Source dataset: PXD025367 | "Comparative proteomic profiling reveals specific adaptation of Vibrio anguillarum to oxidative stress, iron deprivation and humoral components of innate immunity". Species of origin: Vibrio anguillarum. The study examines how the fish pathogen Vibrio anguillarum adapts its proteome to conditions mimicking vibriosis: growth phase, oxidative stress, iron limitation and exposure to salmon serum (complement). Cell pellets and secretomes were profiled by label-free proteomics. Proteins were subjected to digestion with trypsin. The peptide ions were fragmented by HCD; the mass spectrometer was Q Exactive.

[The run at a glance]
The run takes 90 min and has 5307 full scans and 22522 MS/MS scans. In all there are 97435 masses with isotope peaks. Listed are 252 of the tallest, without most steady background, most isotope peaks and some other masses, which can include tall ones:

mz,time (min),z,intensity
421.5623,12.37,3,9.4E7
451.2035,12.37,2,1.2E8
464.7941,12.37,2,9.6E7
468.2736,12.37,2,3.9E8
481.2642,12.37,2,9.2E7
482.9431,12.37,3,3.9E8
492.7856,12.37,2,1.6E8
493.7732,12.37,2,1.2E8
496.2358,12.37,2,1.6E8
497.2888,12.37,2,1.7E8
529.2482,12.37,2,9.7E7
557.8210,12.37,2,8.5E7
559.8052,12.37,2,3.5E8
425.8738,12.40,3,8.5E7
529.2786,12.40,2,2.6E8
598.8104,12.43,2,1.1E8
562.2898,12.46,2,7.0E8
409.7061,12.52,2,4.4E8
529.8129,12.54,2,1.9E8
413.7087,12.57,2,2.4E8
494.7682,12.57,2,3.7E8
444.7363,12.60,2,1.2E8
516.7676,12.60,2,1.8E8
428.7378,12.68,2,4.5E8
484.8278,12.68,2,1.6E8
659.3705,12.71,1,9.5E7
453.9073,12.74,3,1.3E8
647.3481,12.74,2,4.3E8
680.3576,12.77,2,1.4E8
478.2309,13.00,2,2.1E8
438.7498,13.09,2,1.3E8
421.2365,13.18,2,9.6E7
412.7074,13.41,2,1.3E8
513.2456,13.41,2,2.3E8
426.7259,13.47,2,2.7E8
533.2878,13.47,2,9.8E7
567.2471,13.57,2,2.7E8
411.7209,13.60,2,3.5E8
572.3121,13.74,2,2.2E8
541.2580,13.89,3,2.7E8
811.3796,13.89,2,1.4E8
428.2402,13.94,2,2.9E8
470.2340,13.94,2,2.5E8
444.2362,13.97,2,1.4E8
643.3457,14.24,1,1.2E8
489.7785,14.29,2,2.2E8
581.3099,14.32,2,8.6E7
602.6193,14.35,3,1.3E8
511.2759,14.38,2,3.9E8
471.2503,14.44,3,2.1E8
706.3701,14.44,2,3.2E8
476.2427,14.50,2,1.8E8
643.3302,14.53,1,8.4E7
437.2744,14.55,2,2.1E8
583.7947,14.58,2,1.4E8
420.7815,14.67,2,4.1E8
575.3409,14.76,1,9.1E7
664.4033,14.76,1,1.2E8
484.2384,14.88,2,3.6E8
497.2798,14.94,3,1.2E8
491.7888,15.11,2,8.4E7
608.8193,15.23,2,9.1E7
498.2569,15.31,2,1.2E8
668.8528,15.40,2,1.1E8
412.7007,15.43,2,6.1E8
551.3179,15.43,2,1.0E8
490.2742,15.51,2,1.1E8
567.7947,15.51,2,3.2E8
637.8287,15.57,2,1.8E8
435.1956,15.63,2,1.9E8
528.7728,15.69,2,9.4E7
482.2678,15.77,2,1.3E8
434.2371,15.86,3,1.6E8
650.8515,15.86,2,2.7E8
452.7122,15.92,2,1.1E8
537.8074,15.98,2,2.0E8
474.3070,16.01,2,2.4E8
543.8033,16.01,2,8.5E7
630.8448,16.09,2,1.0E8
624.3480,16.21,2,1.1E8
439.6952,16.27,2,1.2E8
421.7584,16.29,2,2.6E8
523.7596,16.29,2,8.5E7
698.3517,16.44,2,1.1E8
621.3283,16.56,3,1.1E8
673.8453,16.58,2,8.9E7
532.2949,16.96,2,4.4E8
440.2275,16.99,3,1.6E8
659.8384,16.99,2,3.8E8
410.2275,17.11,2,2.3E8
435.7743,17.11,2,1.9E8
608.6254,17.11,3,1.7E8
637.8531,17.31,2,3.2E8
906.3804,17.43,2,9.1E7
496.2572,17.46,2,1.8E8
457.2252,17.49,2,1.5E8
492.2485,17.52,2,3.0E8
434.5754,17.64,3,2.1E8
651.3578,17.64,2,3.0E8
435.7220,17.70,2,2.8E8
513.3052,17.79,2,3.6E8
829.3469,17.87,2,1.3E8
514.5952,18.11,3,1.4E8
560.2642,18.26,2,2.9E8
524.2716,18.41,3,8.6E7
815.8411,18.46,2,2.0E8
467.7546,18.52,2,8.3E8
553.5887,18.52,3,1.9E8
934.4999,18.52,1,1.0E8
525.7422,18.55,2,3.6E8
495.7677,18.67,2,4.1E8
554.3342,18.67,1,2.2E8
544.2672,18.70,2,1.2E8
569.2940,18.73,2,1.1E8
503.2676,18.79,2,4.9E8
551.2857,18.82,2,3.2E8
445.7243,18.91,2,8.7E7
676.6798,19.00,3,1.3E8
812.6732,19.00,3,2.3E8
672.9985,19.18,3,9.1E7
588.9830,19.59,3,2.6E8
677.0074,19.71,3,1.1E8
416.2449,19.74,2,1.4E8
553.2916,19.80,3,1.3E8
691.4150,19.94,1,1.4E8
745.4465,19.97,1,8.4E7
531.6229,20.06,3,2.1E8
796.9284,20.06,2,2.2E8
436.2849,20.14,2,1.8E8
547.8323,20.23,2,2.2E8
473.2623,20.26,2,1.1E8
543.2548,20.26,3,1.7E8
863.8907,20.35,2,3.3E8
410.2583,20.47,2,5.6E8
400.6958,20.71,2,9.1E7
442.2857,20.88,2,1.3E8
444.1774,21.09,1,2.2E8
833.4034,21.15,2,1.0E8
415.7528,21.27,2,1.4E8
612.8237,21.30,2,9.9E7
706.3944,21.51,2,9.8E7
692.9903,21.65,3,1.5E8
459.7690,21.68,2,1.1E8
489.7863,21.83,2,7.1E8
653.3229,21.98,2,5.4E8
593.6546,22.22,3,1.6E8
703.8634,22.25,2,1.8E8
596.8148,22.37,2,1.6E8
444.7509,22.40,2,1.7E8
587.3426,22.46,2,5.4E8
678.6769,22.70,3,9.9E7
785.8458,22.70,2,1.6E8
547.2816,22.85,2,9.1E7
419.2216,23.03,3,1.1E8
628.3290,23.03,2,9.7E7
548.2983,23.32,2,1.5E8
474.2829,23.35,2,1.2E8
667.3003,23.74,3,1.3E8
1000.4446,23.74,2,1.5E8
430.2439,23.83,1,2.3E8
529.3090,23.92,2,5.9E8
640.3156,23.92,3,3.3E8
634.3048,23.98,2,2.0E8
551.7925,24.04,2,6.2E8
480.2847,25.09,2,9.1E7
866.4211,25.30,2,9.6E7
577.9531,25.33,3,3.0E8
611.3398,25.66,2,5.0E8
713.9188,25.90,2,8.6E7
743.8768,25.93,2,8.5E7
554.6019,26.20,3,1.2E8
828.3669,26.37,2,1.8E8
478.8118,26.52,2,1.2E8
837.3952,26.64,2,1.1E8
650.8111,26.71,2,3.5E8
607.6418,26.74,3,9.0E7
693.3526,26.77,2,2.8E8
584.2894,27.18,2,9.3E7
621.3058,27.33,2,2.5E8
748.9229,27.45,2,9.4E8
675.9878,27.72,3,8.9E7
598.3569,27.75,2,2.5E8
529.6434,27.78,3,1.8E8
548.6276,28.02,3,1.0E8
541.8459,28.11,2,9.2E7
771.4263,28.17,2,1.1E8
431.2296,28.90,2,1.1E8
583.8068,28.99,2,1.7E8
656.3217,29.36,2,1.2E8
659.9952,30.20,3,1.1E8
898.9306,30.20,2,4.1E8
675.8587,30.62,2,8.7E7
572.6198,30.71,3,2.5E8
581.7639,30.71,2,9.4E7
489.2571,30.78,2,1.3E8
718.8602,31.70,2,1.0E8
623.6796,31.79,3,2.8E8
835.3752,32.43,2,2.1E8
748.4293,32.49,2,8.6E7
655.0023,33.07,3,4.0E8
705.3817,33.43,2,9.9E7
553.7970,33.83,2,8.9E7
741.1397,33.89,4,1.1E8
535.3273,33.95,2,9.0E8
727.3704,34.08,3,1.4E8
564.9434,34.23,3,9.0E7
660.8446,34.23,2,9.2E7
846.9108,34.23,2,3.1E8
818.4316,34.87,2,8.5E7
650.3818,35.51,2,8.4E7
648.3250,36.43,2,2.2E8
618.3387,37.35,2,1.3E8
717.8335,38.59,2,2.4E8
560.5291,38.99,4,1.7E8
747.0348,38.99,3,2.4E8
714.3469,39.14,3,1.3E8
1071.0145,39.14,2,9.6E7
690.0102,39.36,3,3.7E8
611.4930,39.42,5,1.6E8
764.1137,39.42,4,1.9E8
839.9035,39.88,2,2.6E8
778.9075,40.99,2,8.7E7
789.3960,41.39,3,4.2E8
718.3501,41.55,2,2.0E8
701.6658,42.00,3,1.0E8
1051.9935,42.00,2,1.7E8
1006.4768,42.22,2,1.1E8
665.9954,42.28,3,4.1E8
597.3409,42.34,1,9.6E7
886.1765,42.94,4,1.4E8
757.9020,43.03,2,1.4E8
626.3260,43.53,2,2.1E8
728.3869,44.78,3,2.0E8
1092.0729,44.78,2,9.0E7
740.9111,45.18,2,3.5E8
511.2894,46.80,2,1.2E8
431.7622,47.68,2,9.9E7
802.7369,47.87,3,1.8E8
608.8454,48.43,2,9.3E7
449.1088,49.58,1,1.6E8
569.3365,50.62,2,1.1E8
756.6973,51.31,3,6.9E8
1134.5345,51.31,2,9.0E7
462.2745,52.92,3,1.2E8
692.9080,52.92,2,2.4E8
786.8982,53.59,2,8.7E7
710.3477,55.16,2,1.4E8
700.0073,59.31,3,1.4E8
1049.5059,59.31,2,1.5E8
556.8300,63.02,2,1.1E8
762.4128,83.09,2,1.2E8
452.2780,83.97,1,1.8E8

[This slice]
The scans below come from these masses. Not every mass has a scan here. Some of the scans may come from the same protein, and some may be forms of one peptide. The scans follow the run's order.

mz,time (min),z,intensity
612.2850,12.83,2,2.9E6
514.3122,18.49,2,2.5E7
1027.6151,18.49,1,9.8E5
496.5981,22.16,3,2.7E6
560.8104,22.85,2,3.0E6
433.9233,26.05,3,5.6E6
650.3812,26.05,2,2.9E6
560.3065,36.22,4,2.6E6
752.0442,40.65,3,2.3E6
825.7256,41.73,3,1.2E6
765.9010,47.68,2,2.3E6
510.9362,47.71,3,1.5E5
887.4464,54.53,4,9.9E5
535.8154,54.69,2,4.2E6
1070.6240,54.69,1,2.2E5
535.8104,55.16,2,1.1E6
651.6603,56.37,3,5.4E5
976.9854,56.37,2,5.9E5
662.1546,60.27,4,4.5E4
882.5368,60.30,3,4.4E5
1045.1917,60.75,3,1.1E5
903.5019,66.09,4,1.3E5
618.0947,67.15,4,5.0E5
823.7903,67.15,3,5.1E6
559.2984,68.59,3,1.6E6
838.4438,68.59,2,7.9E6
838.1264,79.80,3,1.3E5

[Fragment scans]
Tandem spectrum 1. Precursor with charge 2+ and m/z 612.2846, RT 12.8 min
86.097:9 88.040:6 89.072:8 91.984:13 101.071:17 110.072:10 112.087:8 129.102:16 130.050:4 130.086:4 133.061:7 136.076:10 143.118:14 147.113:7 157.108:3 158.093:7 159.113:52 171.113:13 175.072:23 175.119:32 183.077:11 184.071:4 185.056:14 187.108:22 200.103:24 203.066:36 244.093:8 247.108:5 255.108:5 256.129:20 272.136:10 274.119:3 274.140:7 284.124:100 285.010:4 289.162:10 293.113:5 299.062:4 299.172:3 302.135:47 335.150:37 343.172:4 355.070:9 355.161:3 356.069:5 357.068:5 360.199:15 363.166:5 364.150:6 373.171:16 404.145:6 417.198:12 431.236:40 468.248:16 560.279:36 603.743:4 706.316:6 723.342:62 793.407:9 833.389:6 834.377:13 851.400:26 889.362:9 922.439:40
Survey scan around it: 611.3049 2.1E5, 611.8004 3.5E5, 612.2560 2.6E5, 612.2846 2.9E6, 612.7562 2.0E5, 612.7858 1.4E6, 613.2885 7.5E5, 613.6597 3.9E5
Ions assigned: 284.12 b3-H2O | 723.34 y6 | 159.11 int SV-CO | 302.14 b3 | 431.24 y4 | 922.44 y8 | 560.28 y5 | 203.07 b2 | 175.12 y1 | 851.40 y7 | 200.10 int AQ | 175.07 a2 | 187.11 int SV | 101.07 Imm-Q | 373.17 b4 | 360.20 y3 | 143.12 int VA-CO | 185.06 b2-H2O | 834.38 y7-NH3 | 171.11 int VA | 417.20 y7-H2O^2 | 272.14 y2-NH3 | 289.16 y2 | 136.08 Imm-Y | 112.09 Imm-R-NH3 | 158.09 y1-NH3 | 274.14 a3 | 88.04 a1 | 833.39 y7-H2O | 364.15 int YEA | 706.32 y6-NH3 | 293.11 int YE | 363.17 int AQY | 343.17 y3-NH3 | 355.16 b4-H2O | 299.17 int VAQ | 157.11 y1-H2O
Call: DSVAQYEAANR 0.90
From: GatB/YqeY domain-containing protein (PL14_12785, A0ABD4QXG3)

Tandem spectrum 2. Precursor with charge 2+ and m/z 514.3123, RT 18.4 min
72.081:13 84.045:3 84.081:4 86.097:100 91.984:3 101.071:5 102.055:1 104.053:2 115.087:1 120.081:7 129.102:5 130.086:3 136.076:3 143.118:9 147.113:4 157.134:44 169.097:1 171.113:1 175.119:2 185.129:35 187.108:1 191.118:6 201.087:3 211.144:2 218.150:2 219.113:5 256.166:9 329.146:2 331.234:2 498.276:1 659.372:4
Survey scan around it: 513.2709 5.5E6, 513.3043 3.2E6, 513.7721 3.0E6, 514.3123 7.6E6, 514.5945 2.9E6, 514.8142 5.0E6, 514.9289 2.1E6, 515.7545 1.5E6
Ions assigned: 86.10 Imm-L/I | 157.13 a2 | 185.13 b2 | 256.17 b3 | 101.07 Imm-Q | 129.10 y1-H2O | 659.37 y6 | 84.08 Imm-K-NH3 | 147.11 y1 | 84.05 Imm-E-H2O | 130.09 y1-NH3 | 201.09 int AE | 218.15 y2 | 329.15 int AEQ | 331.23 y3 | 102.06 Imm-E
Call: LAAIAEQIAK 0.99
From: DNA-binding protein (DYL72_13815, S4VIT0)

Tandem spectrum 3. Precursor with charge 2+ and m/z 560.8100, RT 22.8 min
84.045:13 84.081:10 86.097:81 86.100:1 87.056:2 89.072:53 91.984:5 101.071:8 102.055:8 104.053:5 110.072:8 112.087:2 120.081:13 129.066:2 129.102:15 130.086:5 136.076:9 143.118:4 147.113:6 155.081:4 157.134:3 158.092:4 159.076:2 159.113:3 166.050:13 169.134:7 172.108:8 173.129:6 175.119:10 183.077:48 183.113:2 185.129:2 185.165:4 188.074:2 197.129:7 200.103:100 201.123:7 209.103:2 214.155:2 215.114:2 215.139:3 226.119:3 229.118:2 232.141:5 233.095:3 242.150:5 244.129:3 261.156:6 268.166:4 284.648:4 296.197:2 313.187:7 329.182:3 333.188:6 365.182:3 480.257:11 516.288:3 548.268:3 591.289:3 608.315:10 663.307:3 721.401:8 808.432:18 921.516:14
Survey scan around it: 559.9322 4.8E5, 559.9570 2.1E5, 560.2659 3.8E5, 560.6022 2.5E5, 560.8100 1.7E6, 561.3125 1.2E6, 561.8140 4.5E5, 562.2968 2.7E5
Ions assigned: 200.10 b2 | 86.10 Imm-L/I | 183.08 b2-NH3 | 808.43 y7 | 921.52 y8 | 120.08 Imm-F | 84.05 Imm-Q-NH3 | 480.26 y4 | 175.12 y1 | 608.32 y5 | 101.07 Imm-Q | 721.40 y6 | 172.11 a2 | 201.12 int LS | 313.19 b3 | 333.19 y3 | 173.13 int LS-CO | 242.15 int QL | 232.14 y2 | 158.09 y1-NH3 | 516.29 y9-H2O^2 | 329.18 int QLS | 591.29 y5-NH3 | 215.11 y2-NH3 | 214.16 int QL-CO | 183.11 int LS-H2O | 112.09 Imm-R-NH3 | 159.08 int TG
Call: AQLSLQFTGR 0.99
From: DUF1517 domain-containing protein (EAY46_03725, A0ABR9Z287)

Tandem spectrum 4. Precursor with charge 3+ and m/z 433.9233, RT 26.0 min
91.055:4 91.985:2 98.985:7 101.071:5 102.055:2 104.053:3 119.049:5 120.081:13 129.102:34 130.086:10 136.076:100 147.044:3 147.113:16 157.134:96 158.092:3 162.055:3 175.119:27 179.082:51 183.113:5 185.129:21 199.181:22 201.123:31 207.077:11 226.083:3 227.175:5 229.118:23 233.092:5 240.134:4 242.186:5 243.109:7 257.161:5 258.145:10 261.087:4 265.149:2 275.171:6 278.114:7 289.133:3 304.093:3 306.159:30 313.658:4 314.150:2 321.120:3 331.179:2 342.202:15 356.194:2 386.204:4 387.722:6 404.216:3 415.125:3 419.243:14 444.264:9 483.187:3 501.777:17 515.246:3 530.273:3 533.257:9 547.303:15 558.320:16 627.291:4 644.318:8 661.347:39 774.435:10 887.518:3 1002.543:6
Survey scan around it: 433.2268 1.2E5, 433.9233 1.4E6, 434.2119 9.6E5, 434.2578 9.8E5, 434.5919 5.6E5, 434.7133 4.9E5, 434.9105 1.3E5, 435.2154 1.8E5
Ions assigned: 157.13 a2 | 661.35 y5 | 129.10 y1-H2O | 185.13 b2 | 501.78 y8^2 | 558.32 y9^2 | 147.11 y1 | 342.20 int LID | 258.15 y2-NH3 | 130.09 y1-NH3 | 774.44 y6 | 444.26 y7^2 | 533.26 y4 | 387.72 y6^2 | 275.17 y2 | 1002.54 y8 | 257.16 y2-H2O | 101.07 Imm-Q | 386.20 y3-H2O | 515.25 y4-H2O | 887.52 y7 | 404.22 y3 | 102.06 Imm-E | 331.18 y5^2
Call: ALIDILKEEQK 0.99
From: GatB/YqeY domain-containing protein (PL14_12785, A0ABD4QXG3)

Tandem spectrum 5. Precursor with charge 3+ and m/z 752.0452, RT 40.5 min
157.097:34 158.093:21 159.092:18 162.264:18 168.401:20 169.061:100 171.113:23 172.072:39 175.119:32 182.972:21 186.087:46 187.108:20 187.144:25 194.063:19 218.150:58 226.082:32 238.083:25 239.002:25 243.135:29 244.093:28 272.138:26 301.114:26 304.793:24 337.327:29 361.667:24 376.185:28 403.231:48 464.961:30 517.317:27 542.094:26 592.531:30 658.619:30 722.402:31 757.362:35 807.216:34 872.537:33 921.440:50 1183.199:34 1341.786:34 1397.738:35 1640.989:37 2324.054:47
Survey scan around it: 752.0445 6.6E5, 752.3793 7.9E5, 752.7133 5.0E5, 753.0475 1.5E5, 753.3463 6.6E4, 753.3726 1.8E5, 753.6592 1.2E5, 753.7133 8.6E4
Ions assigned: none made
Call: no reliable match

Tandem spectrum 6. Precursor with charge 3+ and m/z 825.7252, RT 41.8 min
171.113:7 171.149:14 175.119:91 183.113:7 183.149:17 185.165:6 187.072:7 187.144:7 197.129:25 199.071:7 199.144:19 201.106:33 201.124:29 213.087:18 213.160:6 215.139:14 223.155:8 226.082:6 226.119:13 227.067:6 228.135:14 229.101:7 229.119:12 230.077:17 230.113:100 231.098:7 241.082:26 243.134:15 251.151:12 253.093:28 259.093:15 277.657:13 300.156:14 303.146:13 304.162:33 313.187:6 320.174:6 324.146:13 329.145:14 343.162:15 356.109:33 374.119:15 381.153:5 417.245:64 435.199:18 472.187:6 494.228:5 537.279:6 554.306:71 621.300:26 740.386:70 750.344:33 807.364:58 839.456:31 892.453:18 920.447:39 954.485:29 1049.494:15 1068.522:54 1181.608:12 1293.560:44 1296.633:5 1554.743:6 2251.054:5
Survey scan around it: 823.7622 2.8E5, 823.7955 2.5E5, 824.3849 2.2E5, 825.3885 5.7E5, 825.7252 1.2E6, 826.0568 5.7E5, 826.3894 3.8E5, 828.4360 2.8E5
Ions assigned: 175.12 y1 | 554.31 y4 | 740.39 y5 | 417.25 y3 | 807.36 b7 | 1068.52 y8 | 1293.56 b11 | 920.45 b8 | 304.16 y2 | 750.34 b6 | 356.11 int EED-H2O | 839.46 y6 | 201.12 int VE-CO | 954.49 y7 | 241.08 int EE-H2O | 621.30 b5 | 892.45 a8 | 435.20 b3 | 230.08 int ND | 374.12 int EED | 343.16 int DIN | 243.13 int IE | 259.09 int EE | 1049.49 b9 | 300.16 int EGI | 215.14 int IE-CO | 329.15 int NDV | 228.14 int IN | 303.15 b2-NH3 | 324.15 int WH | 277.66 y4^2 | 229.12 int VE | 1181.61 y9 | 251.15 int HL | 223.16 int HL-CO | 171.11 int GI | 187.07 int EG | 231.10 int EE-CO | 320.17 b2 | 537.28 y4-NH3 | 1296.63 y10
Call: YRDSVEGIEEDINDVWHLER picked at isotope +1 0.99
From: DUF1517 domain-containing protein (EAY46_03725, A0ABR9Z287)

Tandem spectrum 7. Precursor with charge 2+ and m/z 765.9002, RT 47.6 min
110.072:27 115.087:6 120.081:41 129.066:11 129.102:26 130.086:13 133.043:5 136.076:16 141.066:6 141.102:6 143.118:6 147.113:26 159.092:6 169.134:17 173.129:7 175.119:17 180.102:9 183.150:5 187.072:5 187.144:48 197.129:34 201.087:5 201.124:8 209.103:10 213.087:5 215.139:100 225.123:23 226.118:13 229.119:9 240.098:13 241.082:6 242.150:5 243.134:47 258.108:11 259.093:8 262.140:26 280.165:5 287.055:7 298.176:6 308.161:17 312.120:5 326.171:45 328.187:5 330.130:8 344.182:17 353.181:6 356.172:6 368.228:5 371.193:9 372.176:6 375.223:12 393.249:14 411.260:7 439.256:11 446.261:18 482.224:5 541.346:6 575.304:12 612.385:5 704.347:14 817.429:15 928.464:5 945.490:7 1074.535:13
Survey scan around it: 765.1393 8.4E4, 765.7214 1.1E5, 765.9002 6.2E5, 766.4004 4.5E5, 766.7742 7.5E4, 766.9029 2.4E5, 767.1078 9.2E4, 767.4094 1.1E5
Ions assigned: 215.14 a2 | 243.13 b2 | 326.17 b3-H2O | 129.10 y1-H2O | 147.11 y1 | 262.14 y2 | 225.12 b2-H2O | 446.26 y4 | 344.18 b3 | 817.43 y7 | 704.35 y6 | 130.09 y1-NH3 | 240.10 int EQ-H2O | 1074.54 y9 | 575.30 y5 | 375.22 y3 | 258.11 int EQ | 439.26 b4-H2O | 229.12 int LD | 371.19 int LEQ | 259.09 int EE | 201.12 int LD-CO | 330.13 int EEA | 945.49 y8 | 353.18 int LEQ-H2O | 241.08 int EE-H2O | 372.18 int LEE | 242.15 int QL | 928.46 y8-NH3 | 201.09 int EA | 312.12 int EEA-H2O
Call: ELTLEQLEEALDK 0.99
From: DNA-binding protein (DYL72_13815, S4VIT0)

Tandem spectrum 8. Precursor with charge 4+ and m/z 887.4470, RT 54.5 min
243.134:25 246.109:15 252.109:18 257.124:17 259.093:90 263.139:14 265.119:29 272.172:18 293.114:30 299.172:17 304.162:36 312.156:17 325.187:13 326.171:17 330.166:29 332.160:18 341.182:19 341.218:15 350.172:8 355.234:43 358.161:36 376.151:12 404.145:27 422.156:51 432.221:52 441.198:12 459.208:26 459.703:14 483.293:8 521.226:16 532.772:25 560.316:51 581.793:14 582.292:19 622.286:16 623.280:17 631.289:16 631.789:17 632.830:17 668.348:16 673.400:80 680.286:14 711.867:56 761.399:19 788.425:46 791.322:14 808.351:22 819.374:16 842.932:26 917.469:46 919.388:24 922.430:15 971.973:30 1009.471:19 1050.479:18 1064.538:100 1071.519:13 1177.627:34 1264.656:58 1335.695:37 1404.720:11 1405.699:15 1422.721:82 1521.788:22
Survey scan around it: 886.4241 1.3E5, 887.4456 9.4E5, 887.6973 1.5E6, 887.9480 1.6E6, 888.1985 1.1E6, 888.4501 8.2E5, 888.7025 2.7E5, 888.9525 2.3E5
Ions assigned: 1064.54 y8 | 259.09 int EE | 1422.72 y12 | 673.40 y5 | 1264.66 y10 | 711.87 y12^2 | 432.22 y3 | 422.16 int EEY | 560.32 y4 | 788.43 y6 | 917.47 y7 | 355.23 b3 | 1335.70 y11 | 358.16 int VEE | 304.16 y2 | 1177.63 y9 | 293.11 int EY | 971.97 y16^2 | 265.12 int EY-CO | 330.17 int ETV | 404.15 int EEY-H2O | 459.21 int ETVE | 842.93 y14^2 | 532.77 y8^2 | 243.13 int LE | 1521.79 y13 | 761.40 y13^2 | 582.29 b10^2 M+1 | 252.11 int NH | 332.16 int YVS-H2O | 299.17 int LQG | 312.16 int ETV-H2O | 257.12 int QGA | 632.83 y10^2 | 668.35 y11^2 | 521.23 int VEEY | 1405.70 y12-NH3 | 246.11 int SAS | 263.14 int YV | 581.79 b10^2 | 350.17 int YVS | 483.29 b5
Call: ILQGAWNHNQLETVEEYVSASLFEDLKQER 0.99
From: DUF1517 domain-containing protein (EAY46_03725, A0ABR9Z287)

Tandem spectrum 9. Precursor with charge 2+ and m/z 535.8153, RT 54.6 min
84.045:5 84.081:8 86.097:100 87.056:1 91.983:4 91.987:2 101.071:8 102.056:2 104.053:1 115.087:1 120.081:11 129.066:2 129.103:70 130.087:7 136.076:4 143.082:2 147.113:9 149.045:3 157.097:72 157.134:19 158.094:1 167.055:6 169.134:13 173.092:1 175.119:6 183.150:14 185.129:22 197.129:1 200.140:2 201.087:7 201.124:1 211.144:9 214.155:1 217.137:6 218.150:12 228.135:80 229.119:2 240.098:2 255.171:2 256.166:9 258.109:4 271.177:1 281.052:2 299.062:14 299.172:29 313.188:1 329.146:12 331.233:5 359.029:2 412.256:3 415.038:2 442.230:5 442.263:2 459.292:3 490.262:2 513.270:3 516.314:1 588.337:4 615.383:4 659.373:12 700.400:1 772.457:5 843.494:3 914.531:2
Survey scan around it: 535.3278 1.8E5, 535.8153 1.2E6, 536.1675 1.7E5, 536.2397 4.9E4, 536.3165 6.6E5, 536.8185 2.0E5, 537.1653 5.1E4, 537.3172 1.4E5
Compared with scan 2, this peptide measures about 43.01 Da heavier. Recurring here: scan 2's y1, y2, y3 and y6. Moved by the same mass: that scan's b2 to 228.14, b3 to 299.17.
Ions assigned: 86.10 Imm-L/I | 228.14 b2 | 157.10 b1 | 129.10 a1 | 299.17 b3 | 185.13 int AI | 157.13 int AI-CO | 329.15 int AEQ | 659.37 y6 | 218.15 y2 | 147.11 y1 | 256.17 int AAI | 101.07 Imm-Q | 84.08 Imm-K-NH3 | 130.09 y1-NH3 | 201.09 int AE | 772.46 y7 | 442.23 int IAEQ | 84.05 Imm-E-H2O | 331.23 y3 | 258.11 int EQ | 588.34 y5 | 412.26 b4 | 843.49 y8 | 459.29 y4 | 102.06 Imm-E | 914.53 y9 | 143.08 int AA | 200.14 a2 | 240.10 int EQ-H2O | 442.26 y4-NH3 | 271.18 a3 | 115.09 int AA-CO | 173.09 int AE-CO | 201.12 y2-NH3 | 313.19 int QIA
Call: [Carbamyl]-LAAIAEQIAK 0.90
From: DNA-binding protein (DYL72_13815, S4VIT0)

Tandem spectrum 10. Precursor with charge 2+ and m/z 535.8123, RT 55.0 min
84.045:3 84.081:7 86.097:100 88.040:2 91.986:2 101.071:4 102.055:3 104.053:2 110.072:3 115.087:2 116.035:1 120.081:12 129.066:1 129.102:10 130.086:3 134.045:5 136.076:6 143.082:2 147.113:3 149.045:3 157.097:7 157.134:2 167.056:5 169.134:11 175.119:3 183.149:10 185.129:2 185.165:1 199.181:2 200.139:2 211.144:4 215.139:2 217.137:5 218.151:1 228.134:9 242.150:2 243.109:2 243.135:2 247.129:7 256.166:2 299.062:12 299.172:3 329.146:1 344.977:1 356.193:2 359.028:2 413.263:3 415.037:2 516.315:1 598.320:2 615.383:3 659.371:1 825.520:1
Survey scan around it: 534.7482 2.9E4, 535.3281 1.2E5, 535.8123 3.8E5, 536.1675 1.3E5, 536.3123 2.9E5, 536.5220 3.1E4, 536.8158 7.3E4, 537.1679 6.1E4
Ions assigned: 86.10 Imm-L/I | 129.10 a1 | 228.13 b2 | 157.10 b1 | 84.08 Imm-K-NH3 | 101.07 Imm-Q | 147.11 y1 | 84.05 Imm-E-H2O | 130.09 y1-NH3 | 102.06 Imm-E | 299.17 b3 | 157.13 int AI-CO | 242.15 int QI | 143.08 int AA | 256.17 int AAI | 115.09 int AA-CO | 185.13 int AI | 200.14 a2 | 659.37 y6 | 218.15 y2 | 329.15 int AEQ
Call: [Carbamyl]-LAAIAEQIAK 0.40 or another sequence or form 0.60
From: DNA-binding protein (DYL72_13815, S4VIT0), if the peptide is right

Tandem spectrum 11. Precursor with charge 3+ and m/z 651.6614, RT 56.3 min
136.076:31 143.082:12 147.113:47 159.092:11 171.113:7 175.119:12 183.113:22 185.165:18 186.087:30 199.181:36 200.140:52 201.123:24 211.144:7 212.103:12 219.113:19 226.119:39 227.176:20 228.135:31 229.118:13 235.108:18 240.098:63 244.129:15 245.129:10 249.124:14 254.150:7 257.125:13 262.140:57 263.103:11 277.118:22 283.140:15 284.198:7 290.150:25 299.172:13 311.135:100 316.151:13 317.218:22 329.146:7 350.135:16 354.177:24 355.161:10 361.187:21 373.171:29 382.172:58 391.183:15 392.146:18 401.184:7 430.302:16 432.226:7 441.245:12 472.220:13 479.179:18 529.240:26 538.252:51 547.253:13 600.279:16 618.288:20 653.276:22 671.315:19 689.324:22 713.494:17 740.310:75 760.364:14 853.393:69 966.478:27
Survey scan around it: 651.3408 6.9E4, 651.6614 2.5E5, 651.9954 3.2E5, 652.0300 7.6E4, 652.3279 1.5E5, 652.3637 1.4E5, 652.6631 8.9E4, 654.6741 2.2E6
Ions assigned: 311.14 b3-H2O | 740.31 y6 | 853.39 y7 | 240.10 b2-H2O | 382.17 b4-H2O | 262.14 y2 | 200.14 int NL-CO | 538.25 y4 | 147.11 y1 | 199.18 int LL-CO | 228.14 int NL | 186.09 int AN | 373.17 y3-H2O | 966.48 y8 | 529.24 b5-H2O | 290.15 int AAF | 201.12 int IS | 277.12 int FE | 183.11 int IS-H2O | 689.32 b7 | 653.28 y5 | 361.19 int AAFA | 618.29 b6 | 227.18 int LL | 219.11 int AF | 671.32 b7-H2O | 235.11 int DF-CO | 479.18 int SDFE | 392.15 int DFE | 600.28 b6-H2O | 350.14 int SDF | 244.13 y2-H2O | 391.18 y3 | 249.12 int FE-CO | 760.36 b8 | 316.15 int ISD | 547.25 b5 | 257.13 int AAN | 299.17 int ANL | 143.08 int AA | 263.10 int DF | 329.15 b3
Call: EQAAFAAANLLISDFEDK 0.99
From: UPF0253 protein DYL72_12005 (DYL72_12005, A0A191W2B9)

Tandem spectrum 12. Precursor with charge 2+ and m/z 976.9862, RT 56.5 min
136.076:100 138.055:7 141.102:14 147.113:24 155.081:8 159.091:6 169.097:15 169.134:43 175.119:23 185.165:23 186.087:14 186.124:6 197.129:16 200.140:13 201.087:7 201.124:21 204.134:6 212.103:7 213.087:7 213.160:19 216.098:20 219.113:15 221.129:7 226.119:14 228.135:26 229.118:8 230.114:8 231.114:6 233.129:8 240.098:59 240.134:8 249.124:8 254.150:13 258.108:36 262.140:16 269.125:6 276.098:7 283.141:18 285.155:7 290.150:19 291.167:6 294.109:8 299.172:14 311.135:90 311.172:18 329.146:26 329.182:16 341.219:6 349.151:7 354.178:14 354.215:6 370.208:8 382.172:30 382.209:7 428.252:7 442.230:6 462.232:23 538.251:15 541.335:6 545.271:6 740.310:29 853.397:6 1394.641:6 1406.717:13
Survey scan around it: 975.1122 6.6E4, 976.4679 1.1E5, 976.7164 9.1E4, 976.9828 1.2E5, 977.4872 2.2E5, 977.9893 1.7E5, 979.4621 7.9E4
The same neutral mass as scan 11, in a different charge state and at about the same time. Shared peaks include scan 11's b3, y1, y2, y4, y6 and y7.
Ions assigned: 311.14 b3-H2O | 240.10 b2-H2O | 258.11 b2 | 382.17 b4-H2O | 740.31 y6 | 329.15 b3 | 147.11 y1 | 290.15 int AAF | 262.14 y2 | 538.25 y4 | 299.17 int ANL | 1406.72 y13 | 230.11 a2 | 370.21 int AANL | 853.40 y7 | 341.22 int NLL
Call: EQAAFAAANLLISDFEDK 0.90
From: UPF0253 protein DYL72_12005 (DYL72_12005, A0A191W2B9)

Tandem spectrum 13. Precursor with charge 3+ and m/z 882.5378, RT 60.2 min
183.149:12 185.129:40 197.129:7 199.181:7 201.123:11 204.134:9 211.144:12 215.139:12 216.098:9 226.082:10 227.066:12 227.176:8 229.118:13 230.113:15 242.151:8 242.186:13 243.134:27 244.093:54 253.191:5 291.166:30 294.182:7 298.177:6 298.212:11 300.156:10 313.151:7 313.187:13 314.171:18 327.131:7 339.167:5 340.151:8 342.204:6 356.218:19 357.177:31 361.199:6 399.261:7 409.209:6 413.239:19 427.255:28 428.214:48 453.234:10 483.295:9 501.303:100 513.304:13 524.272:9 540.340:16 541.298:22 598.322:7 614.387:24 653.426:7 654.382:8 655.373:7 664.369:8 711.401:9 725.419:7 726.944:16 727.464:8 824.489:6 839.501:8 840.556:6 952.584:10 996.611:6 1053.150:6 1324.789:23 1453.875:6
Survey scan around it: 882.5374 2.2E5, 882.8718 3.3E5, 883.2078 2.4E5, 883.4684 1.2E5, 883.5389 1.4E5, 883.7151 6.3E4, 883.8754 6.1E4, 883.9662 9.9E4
Ions assigned: 501.30 y5 | 244.09 int QD | 428.21 b4 | 185.13 b2 | 357.18 int IQD | 291.17 y3 | 427.26 int LALE | 243.13 int LE | 614.39 y6 | 1324.79 y13 | 541.30 b5 | 356.22 int LEI | 413.24 int DILA | 314.17 int ALE | 726.94 y14^2 | 242.19 int IK | 229.12 int DI | 513.30 a5 | 313.19 b3 | 183.15 int LP-CO | 211.14 int LP | 215.14 int LE-CO | 201.12 int LS | 298.21 int ILA | 952.58 y18-NH3^2 | 524.27 b5-NH3 | 204.13 y2 | 216.10 int TN | 483.30 y5-H2O | 227.18 int IL | 242.15 y5-H2O^2 | 654.38 b6 | 199.18 int IL-CO | 313.15 int PTN | 725.42 b7 | 399.26 int TALL | 598.32 int PTNTAL | 342.20 int DIL | 840.56 y8 | 298.18 int PLS | 1053.15 y20^2 | 996.61 y19^2
Call: AIQDILALEIIKPTNTALLLPLSGK 0.99
From: Penicillin-binding protein activator LpoA (lpoA, A0AAW4AFV4)

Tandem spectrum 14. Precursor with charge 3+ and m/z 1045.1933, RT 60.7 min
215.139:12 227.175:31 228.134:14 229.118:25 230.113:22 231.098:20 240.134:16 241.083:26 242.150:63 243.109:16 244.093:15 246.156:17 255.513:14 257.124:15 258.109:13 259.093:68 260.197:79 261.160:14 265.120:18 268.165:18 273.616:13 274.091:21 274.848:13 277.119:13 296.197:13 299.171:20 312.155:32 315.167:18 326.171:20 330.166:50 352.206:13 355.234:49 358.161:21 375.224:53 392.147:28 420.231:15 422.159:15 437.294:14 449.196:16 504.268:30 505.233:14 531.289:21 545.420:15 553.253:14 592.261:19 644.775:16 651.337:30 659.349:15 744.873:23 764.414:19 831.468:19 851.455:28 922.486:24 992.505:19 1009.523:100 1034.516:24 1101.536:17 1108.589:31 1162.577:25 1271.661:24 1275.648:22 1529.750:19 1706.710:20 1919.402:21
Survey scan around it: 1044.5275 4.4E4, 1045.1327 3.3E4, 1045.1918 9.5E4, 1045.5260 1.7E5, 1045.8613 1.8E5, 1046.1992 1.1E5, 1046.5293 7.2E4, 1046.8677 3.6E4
Against scan 8, this peptide measures about 413.20 Da lighter. The peaks in common include that scan's b3. Shifted by that mass, divided by the ion's charge: scan 8's y5 to 260.20 (y2 here), y6 to 375.22 (y3 here), y7 to 504.27 (y4 here), y8 to 651.34 (y5 here), y8^2 to 326.17 (y5^2 here).
Ions assigned: 1009.52 y9 | 260.20 y2 | 259.09 int EE | 242.15 int LQ | 375.22 y3 | 330.17 int ETV | 355.23 b3 | 312.16 int ETV-H2O | 1108.59 y10 | 227.18 b2 | 651.34 y5 | 504.27 y4 | 851.46 y7 | 392.15 int FED | 241.08 int EE-H2O | 1162.58 b10 | 229.12 int VE | 922.49 y8 | 1271.66 y11 | 1034.52 b9 | 744.87 b13-NH3^2 | 1275.65 b11 | 358.16 int VEE | 299.17 int LQG | 326.17 y5^2 | 231.10 int ET | 1529.75 y13 | 764.41 y6 | 992.51 y9-NH3 | 243.11 int NQ | 257.12 int QGA | 422.16 int EEY | 505.23 int LFED | 261.16 int LF | 277.12 int FE
Call: ILQGAWNHNQLETVEEYVSASLFEDLK 0.99
From: DUF1517 domain-containing protein (EAY46_03725, A0ABR9Z287)

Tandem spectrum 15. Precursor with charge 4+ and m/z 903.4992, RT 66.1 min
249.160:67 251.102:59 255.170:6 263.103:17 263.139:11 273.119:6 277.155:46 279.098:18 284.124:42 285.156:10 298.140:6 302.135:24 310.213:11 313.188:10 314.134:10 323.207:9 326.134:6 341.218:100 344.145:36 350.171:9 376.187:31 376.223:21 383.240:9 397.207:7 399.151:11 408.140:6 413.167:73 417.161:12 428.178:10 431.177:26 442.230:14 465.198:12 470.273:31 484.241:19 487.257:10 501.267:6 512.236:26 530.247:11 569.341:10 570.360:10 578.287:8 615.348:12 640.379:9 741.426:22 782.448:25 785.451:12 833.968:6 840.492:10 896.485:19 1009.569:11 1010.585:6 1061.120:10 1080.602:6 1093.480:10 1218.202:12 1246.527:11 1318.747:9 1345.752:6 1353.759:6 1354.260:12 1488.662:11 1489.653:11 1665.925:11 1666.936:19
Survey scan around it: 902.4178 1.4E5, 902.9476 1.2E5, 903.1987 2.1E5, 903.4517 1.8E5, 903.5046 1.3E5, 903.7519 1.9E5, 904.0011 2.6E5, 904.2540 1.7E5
Ions assigned: 341.22 y3 | 413.17 b4-H2O | 284.12 int DSV-H2O | 344.15 b3 | 512.24 b5-H2O | 431.18 b4 | 782.45 y7 | 302.14 int DSV | 376.22 int VYI | 1666.94 y15 M+1 | 896.49 y8 | 442.23 int PDTK | 465.20 int DSVY | 1354.26 y25^2 M+1 | 530.25 b5 | 1665.93 y15 | 1009.57 y9 | 314.13 int PDT | 1061.12 y19^2 | 487.26 int PFIE | 428.18 int NPDT | 285.16 int VAN | 570.36 y5 | 323.21 y3-H2O | 350.17 int SVY | 326.13 b3-H2O | 1080.60 y10 | 273.12 int ANS | 1353.76 y25^2 | 1010.59 y18^2
Call: DIDSVYIVANSAELTLIKPFIEVAINPDTKPPK 0.90
From: Penicillin-binding protein activator LpoA (lpoA, A0AAW4AFV4)

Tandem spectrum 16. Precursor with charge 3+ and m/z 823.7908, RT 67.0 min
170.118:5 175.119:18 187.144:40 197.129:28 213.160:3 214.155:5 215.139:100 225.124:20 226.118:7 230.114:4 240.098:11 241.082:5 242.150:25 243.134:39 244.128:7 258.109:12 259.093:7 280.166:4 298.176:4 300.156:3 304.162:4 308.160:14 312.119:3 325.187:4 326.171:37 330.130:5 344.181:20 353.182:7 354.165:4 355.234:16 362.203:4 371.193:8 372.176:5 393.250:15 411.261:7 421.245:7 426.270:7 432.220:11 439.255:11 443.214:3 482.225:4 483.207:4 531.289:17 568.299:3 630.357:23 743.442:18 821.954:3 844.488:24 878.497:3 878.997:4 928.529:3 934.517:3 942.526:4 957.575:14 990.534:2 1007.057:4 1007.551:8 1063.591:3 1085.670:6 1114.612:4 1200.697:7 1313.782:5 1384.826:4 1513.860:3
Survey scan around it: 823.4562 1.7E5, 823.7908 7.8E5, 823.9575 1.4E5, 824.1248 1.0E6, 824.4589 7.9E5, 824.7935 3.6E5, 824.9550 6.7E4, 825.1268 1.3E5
Against scan 7, this peptide measures about 938.56 Da heavier. Shared peaks include scan 7's b2 and b3. Shifted by that mass: scan 7's y1 to 1085.67 (y9 here), y2 to 1200.70 (y10 here), y3 to 1313.78 (y11 here), y4 to 1384.83 (y12 here), y5 to 1513.86 (y13 here).
Ions assigned: 215.14 a2 | 243.13 b2 | 326.17 b3-H2O | 242.15 int QL | 844.49 y7 | 630.36 y5 | 225.12 b2-H2O | 344.18 b3 | 743.44 y6 | 175.12 y1 | 531.29 y4 | 957.58 y8 | 258.11 int EQ | 240.10 int EQ-H2O | 439.26 b4-H2O | 432.22 y3 | 371.19 int LEQ | 1007.55 y17^2 M+1 | 259.09 int EE | 353.18 int LEQ-H2O | 1200.70 y10 | 244.13 int DK | 1085.67 y9 | 330.13 int EEA | 241.08 int EE-H2O | 372.18 int LEE | 1313.78 y11 | 214.16 int QL-CO | 879.00 y15^2 M+1 | 304.16 y2 | 230.11 int EQ-CO | 1007.06 y17^2 | 1384.83 y12 | 354.17 int LEE-H2O | 942.53 y16^2 | 568.30 b5-H2O | 878.50 y15^2 | 821.95 y14^2 | 300.16 int ALD | 1063.59 y18^2 | 443.21 int LEEA | 213.16 int IV | 312.12 int EEA-H2O | 1513.86 y13
Call: ELTLEQLEEALDKLTIVVQER 0.99
From: DNA-binding protein (DYL72_13815, S4VIT0)

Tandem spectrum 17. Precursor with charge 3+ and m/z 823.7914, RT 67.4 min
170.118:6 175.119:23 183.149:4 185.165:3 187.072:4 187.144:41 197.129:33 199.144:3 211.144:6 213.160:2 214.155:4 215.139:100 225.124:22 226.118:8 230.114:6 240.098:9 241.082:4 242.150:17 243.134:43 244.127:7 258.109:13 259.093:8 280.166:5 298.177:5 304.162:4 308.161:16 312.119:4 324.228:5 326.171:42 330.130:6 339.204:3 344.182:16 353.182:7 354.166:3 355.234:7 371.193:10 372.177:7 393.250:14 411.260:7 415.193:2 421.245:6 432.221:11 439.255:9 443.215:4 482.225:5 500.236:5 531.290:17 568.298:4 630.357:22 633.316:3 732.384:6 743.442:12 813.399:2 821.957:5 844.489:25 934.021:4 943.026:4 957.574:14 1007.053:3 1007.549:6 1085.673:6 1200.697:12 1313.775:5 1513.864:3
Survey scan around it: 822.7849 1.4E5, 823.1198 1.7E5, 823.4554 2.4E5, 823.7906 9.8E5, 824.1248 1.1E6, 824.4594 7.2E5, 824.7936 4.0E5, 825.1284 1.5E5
Same precursor as scan 16 and at about the same time. The peaks in common include that scan's y7, y8, y9, y10, y11, y13, y14^2 and y17^2.
Ions assigned: 215.14 a2 | 243.13 b2 | 326.17 b3-H2O | 844.49 y7 | 175.12 y1 | 630.36 y5 | 225.12 b2-H2O | 242.15 int QL | 531.29 y4 | 344.18 b3 | 957.57 y8 | 258.11 int EQ | 743.44 y6 | 1200.70 y10 | 432.22 y3 | 371.19 int LEQ | 240.10 int EQ-H2O | 439.26 b4-H2O | 259.09 int EE | 353.18 int LEQ-H2O | 244.13 int DK | 372.18 int LEE | 1085.67 y9 | 1007.55 y17^2 M+1 | 330.13 int EEA | 230.11 int EQ-CO | 1313.78 y11 | 500.24 int EQLE | 821.96 y14^2 | 241.08 int EE-H2O | 568.30 b5-H2O | 214.16 int QL-CO | 934.02 y16-NH3^2 | 443.22 int LEEA | 304.16 y2 | 312.12 int EEA-H2O | 185.17 int IV-CO | 199.14 int VV | 1007.05 y17^2 | 1513.86 y13 | 354.17 int LEE-H2O | 415.19 y3-NH3 | 213.16 int IV
Call: ELTLEQLEEALDKLTIVVQER 0.99
From: DNA-binding protein (DYL72_13815, S4VIT0)

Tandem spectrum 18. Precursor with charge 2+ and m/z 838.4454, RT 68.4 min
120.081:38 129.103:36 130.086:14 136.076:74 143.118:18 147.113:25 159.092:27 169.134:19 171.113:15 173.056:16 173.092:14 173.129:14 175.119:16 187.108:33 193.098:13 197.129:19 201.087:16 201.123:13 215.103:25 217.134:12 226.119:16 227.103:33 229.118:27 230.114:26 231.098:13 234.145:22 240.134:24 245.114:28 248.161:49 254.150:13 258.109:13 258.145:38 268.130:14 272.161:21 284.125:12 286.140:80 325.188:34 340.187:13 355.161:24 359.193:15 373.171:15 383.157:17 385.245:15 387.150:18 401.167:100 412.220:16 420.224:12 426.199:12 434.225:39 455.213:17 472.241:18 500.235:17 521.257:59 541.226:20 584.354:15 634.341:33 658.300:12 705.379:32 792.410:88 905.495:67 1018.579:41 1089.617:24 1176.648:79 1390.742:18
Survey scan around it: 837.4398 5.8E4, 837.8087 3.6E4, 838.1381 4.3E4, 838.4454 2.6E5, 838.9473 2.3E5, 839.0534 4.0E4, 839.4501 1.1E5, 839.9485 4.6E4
Ions assigned: 401.17 b4 | 792.41 y8 | 286.14 b3 | 1176.65 y12 | 905.50 y9 | 521.26 y5 | 248.16 y2 | 1018.58 y10 | 434.23 y4 | 258.15 a3 | 129.10 y1-H2O | 187.11 int VS | 634.34 y6 | 705.38 y7 | 229.12 int ID | 147.11 y1 | 215.10 int DV | 1089.62 y11 | 272.16 int SAL | 472.24 a5 | 1390.74 y14 | 143.12 int GI-CO | 383.16 b4-H2O | 500.24 b5 | 173.06 b2 | 171.11 int GI | 359.19 y3-H2O | 373.17 a4 | 385.25 int SALI | 130.09 y1-NH3 | 268.13 b3-H2O | 173.13 int IS-CO | 201.12 int IS | 231.10 int ET | 254.15 int SAL-H2O | 658.30 b7
Call: DGIDVSALISALSGETK 0.99
From: DNA-binding protein (DYL72_13815, S4VIT0)

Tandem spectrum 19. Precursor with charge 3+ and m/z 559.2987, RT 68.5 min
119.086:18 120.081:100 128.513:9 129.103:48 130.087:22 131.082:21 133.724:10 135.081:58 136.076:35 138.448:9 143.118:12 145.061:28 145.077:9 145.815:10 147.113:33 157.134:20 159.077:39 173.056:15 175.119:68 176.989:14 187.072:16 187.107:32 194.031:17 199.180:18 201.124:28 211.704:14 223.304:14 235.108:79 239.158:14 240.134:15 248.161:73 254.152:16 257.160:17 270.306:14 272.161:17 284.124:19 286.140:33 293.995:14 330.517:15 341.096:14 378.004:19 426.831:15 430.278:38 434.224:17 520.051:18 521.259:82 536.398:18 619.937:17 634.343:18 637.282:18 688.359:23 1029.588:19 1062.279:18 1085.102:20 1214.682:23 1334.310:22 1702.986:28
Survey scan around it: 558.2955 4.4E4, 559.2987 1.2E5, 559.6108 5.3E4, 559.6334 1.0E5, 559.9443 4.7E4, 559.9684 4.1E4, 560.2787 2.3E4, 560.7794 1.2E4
Same neutral mass as scan 18, at another charge and at about the same time. Shared peaks include that scan's b2, b3, y1, y2, y4, y5 and y6.
Ions assigned: 521.26 y5 | 248.16 y2 | 129.10 y1-H2O | 147.11 y1 | 286.14 b3 | 145.06 a2 | 688.36 y7-NH3 | 130.09 y1-NH3 | 634.34 y6 | 434.22 y4 | 272.16 int SAL | 254.15 int SAL-H2O | 173.06 b2
Call: DGIDVSALISALSGETK 0.90
From: DNA-binding protein (DYL72_13815, S4VIT0)

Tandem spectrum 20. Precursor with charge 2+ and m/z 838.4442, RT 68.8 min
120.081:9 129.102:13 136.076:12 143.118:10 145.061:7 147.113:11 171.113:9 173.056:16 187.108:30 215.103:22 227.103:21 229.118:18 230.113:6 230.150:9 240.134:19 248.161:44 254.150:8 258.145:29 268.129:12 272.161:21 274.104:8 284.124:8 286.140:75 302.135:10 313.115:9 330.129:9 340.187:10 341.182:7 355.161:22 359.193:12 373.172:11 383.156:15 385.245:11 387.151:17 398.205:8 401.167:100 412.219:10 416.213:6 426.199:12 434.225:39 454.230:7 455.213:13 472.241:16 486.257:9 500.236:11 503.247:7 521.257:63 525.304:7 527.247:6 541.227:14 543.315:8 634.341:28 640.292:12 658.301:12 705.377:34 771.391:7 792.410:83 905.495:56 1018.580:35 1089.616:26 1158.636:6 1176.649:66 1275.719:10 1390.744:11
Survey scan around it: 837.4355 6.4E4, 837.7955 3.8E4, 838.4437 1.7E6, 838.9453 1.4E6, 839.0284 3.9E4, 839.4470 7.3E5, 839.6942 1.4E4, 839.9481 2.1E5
Same neutral mass as scan 19, at another charge and at about the same time. Recurring here: scan 19's b2, b3, y1, y2, y4, y5 and y6.
Ions assigned: 401.17 b4 | 792.41 y8 | 286.14 b3 | 1176.65 y12 | 521.26 y5 | 905.50 y9 | 248.16 y2 | 434.23 y4 | 1018.58 y10 | 705.38 y7 | 187.11 int VS | 258.15 a3 | 634.34 y6 | 1089.62 y11 | 215.10 int DV | 272.16 int SAL | 229.12 int ID | 173.06 b2 | 472.24 a5 | 383.16 b4-H2O | 129.10 y1-H2O | 658.30 b7 | 268.13 b3-H2O | 359.19 y3-H2O | 640.29 b7-H2O | 373.17 a4 | 500.24 b5 | 1390.74 y14 | 147.11 y1 | 385.25 int SALI | 302.14 int DVS | 143.12 int GI-CO | 1275.72 y13 | 171.11 int GI | 230.15 y2-H2O | 284.12 int DVS-H2O | 254.15 int SAL-H2O | 274.10 int SGE | 145.06 a2 | 503.25 y5-H2O | 771.39 b8 | 1158.64 y12-H2O | 416.21 y4-H2O
Call: DGIDVSALISALSGETK 0.99
From: DNA-binding protein (DYL72_13815, S4VIT0)

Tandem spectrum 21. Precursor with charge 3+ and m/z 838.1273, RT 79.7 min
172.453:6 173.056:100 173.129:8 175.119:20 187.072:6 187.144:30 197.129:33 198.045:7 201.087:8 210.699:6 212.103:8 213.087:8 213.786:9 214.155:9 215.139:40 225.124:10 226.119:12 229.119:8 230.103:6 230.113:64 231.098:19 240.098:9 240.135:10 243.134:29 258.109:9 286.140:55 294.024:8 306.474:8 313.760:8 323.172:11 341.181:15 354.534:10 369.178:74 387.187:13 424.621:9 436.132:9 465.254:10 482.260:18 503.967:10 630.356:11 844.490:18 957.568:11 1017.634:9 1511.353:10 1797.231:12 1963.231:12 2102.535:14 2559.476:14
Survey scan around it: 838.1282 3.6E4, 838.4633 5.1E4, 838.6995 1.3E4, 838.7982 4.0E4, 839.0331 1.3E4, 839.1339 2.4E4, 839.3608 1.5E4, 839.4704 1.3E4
Ions assigned: 173.06 b1 | 369.18 b3-H2O | 286.14 b2 | 175.12 y1 | 844.49 y7 | 482.26 b4-H2O | 387.19 b3 | 957.57 y8 | 630.36 y5
Call: [Carbamyl]-ELTLEQLEEALDKLTIVVQER 0.40 or another sequence or form 0.60
From: DNA-binding protein (DYL72_13815, S4VIT0), if the peptide is right

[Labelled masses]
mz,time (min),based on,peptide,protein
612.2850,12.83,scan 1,DSVAQYEAANR,GatB/YqeY domain-containing protein (A0ABD4QXG3)
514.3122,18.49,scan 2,LAAIAEQIAK,DNA-binding protein (S4VIT0)
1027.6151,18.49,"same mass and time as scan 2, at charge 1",LAAIAEQIAK,DNA-binding protein (S4VIT0)
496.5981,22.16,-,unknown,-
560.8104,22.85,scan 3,AQLSLQFTGR,DUF1517 domain-containing protein (A0ABR9Z287)
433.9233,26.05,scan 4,ALIDILKEEQK,GatB/YqeY domain-containing protein (A0ABD4QXG3)
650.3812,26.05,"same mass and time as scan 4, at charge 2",ALIDILKEEQK,GatB/YqeY domain-containing protein (A0ABD4QXG3)
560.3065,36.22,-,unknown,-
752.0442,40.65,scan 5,unknown,-
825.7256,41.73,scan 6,YRDSVEGIEEDINDVWHLER picked at isotope +1,DUF1517 domain-containing protein (A0ABR9Z287)
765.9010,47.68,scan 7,ELTLEQLEEALDK,DNA-binding protein (S4VIT0)
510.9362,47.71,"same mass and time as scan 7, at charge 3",ELTLEQLEEALDK,DNA-binding protein (S4VIT0)
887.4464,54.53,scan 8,ILQGAWNHNQLETVEEYVSASLFEDLKQER,DUF1517 domain-containing protein (A0ABR9Z287)
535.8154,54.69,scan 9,[Carbamyl]-LAAIAEQIAK,DNA-binding protein (S4VIT0)
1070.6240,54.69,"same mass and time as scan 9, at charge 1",[Carbamyl]-LAAIAEQIAK,DNA-binding protein (S4VIT0)
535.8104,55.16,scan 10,[Carbamyl]-LAAIAEQIAK (only a guess),"DNA-binding protein (S4VIT0), if the peptide is right"
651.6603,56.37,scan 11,EQAAFAAANLLISDFEDK,UPF0253 protein DYL72_12005 (A0A191W2B9)
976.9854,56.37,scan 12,EQAAFAAANLLISDFEDK,UPF0253 protein DYL72_12005 (A0A191W2B9)
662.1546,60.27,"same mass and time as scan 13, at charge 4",AIQDILALEIIKPTNTALLLPLSGK,lpoA
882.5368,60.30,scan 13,AIQDILALEIIKPTNTALLLPLSGK,lpoA
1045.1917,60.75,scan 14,ILQGAWNHNQLETVEEYVSASLFEDLK,DUF1517 domain-containing protein (A0ABR9Z287)
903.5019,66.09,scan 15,DIDSVYIVANSAELTLIKPFIEVAINPDTKPPK,lpoA
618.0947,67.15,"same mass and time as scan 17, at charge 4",ELTLEQLEEALDKLTIVVQER,DNA-binding protein (S4VIT0)
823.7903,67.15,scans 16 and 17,ELTLEQLEEALDKLTIVVQER,DNA-binding protein (S4VIT0)
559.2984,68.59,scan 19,DGIDVSALISALSGETK,DNA-binding protein (S4VIT0)
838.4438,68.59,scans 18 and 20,DGIDVSALISALSGETK,DNA-binding protein (S4VIT0)
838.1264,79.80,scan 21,[Carbamyl]-ELTLEQLEEALDKLTIVVQER (only a guess),"DNA-binding protein (S4VIT0), if the peptide is right"

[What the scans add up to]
- Scans 1 and 4: 2 peptides of GatB/YqeY domain-containing protein (PL14_12785, A0ABD4QXG3). These scans cover residues 2-12 and 62-72 of its 147 residues.
- Scans 2, 7, 9, 16, 17, 18, 19 and 20: 4 peptides of DNA-binding protein (DYL72_13815, S4VIT0). These scans cover residues 20-40 and 58-84 of its 137 residues. Scans 10 and 21 may belong here too.
- Scans 3, 6, 8 and 14: 4 peptides of DUF1517 domain-containing protein (EAY46_03725, A0ABR9Z287). These scans cover residues 187-216 and 244-273 of its 289 residues.
- Scans 13 and 15: 2 peptides of Penicillin-binding protein activator LpoA (lpoA, A0AAW4AFV4). These scans cover residues 244-268 and 464-496 of its 601 residues.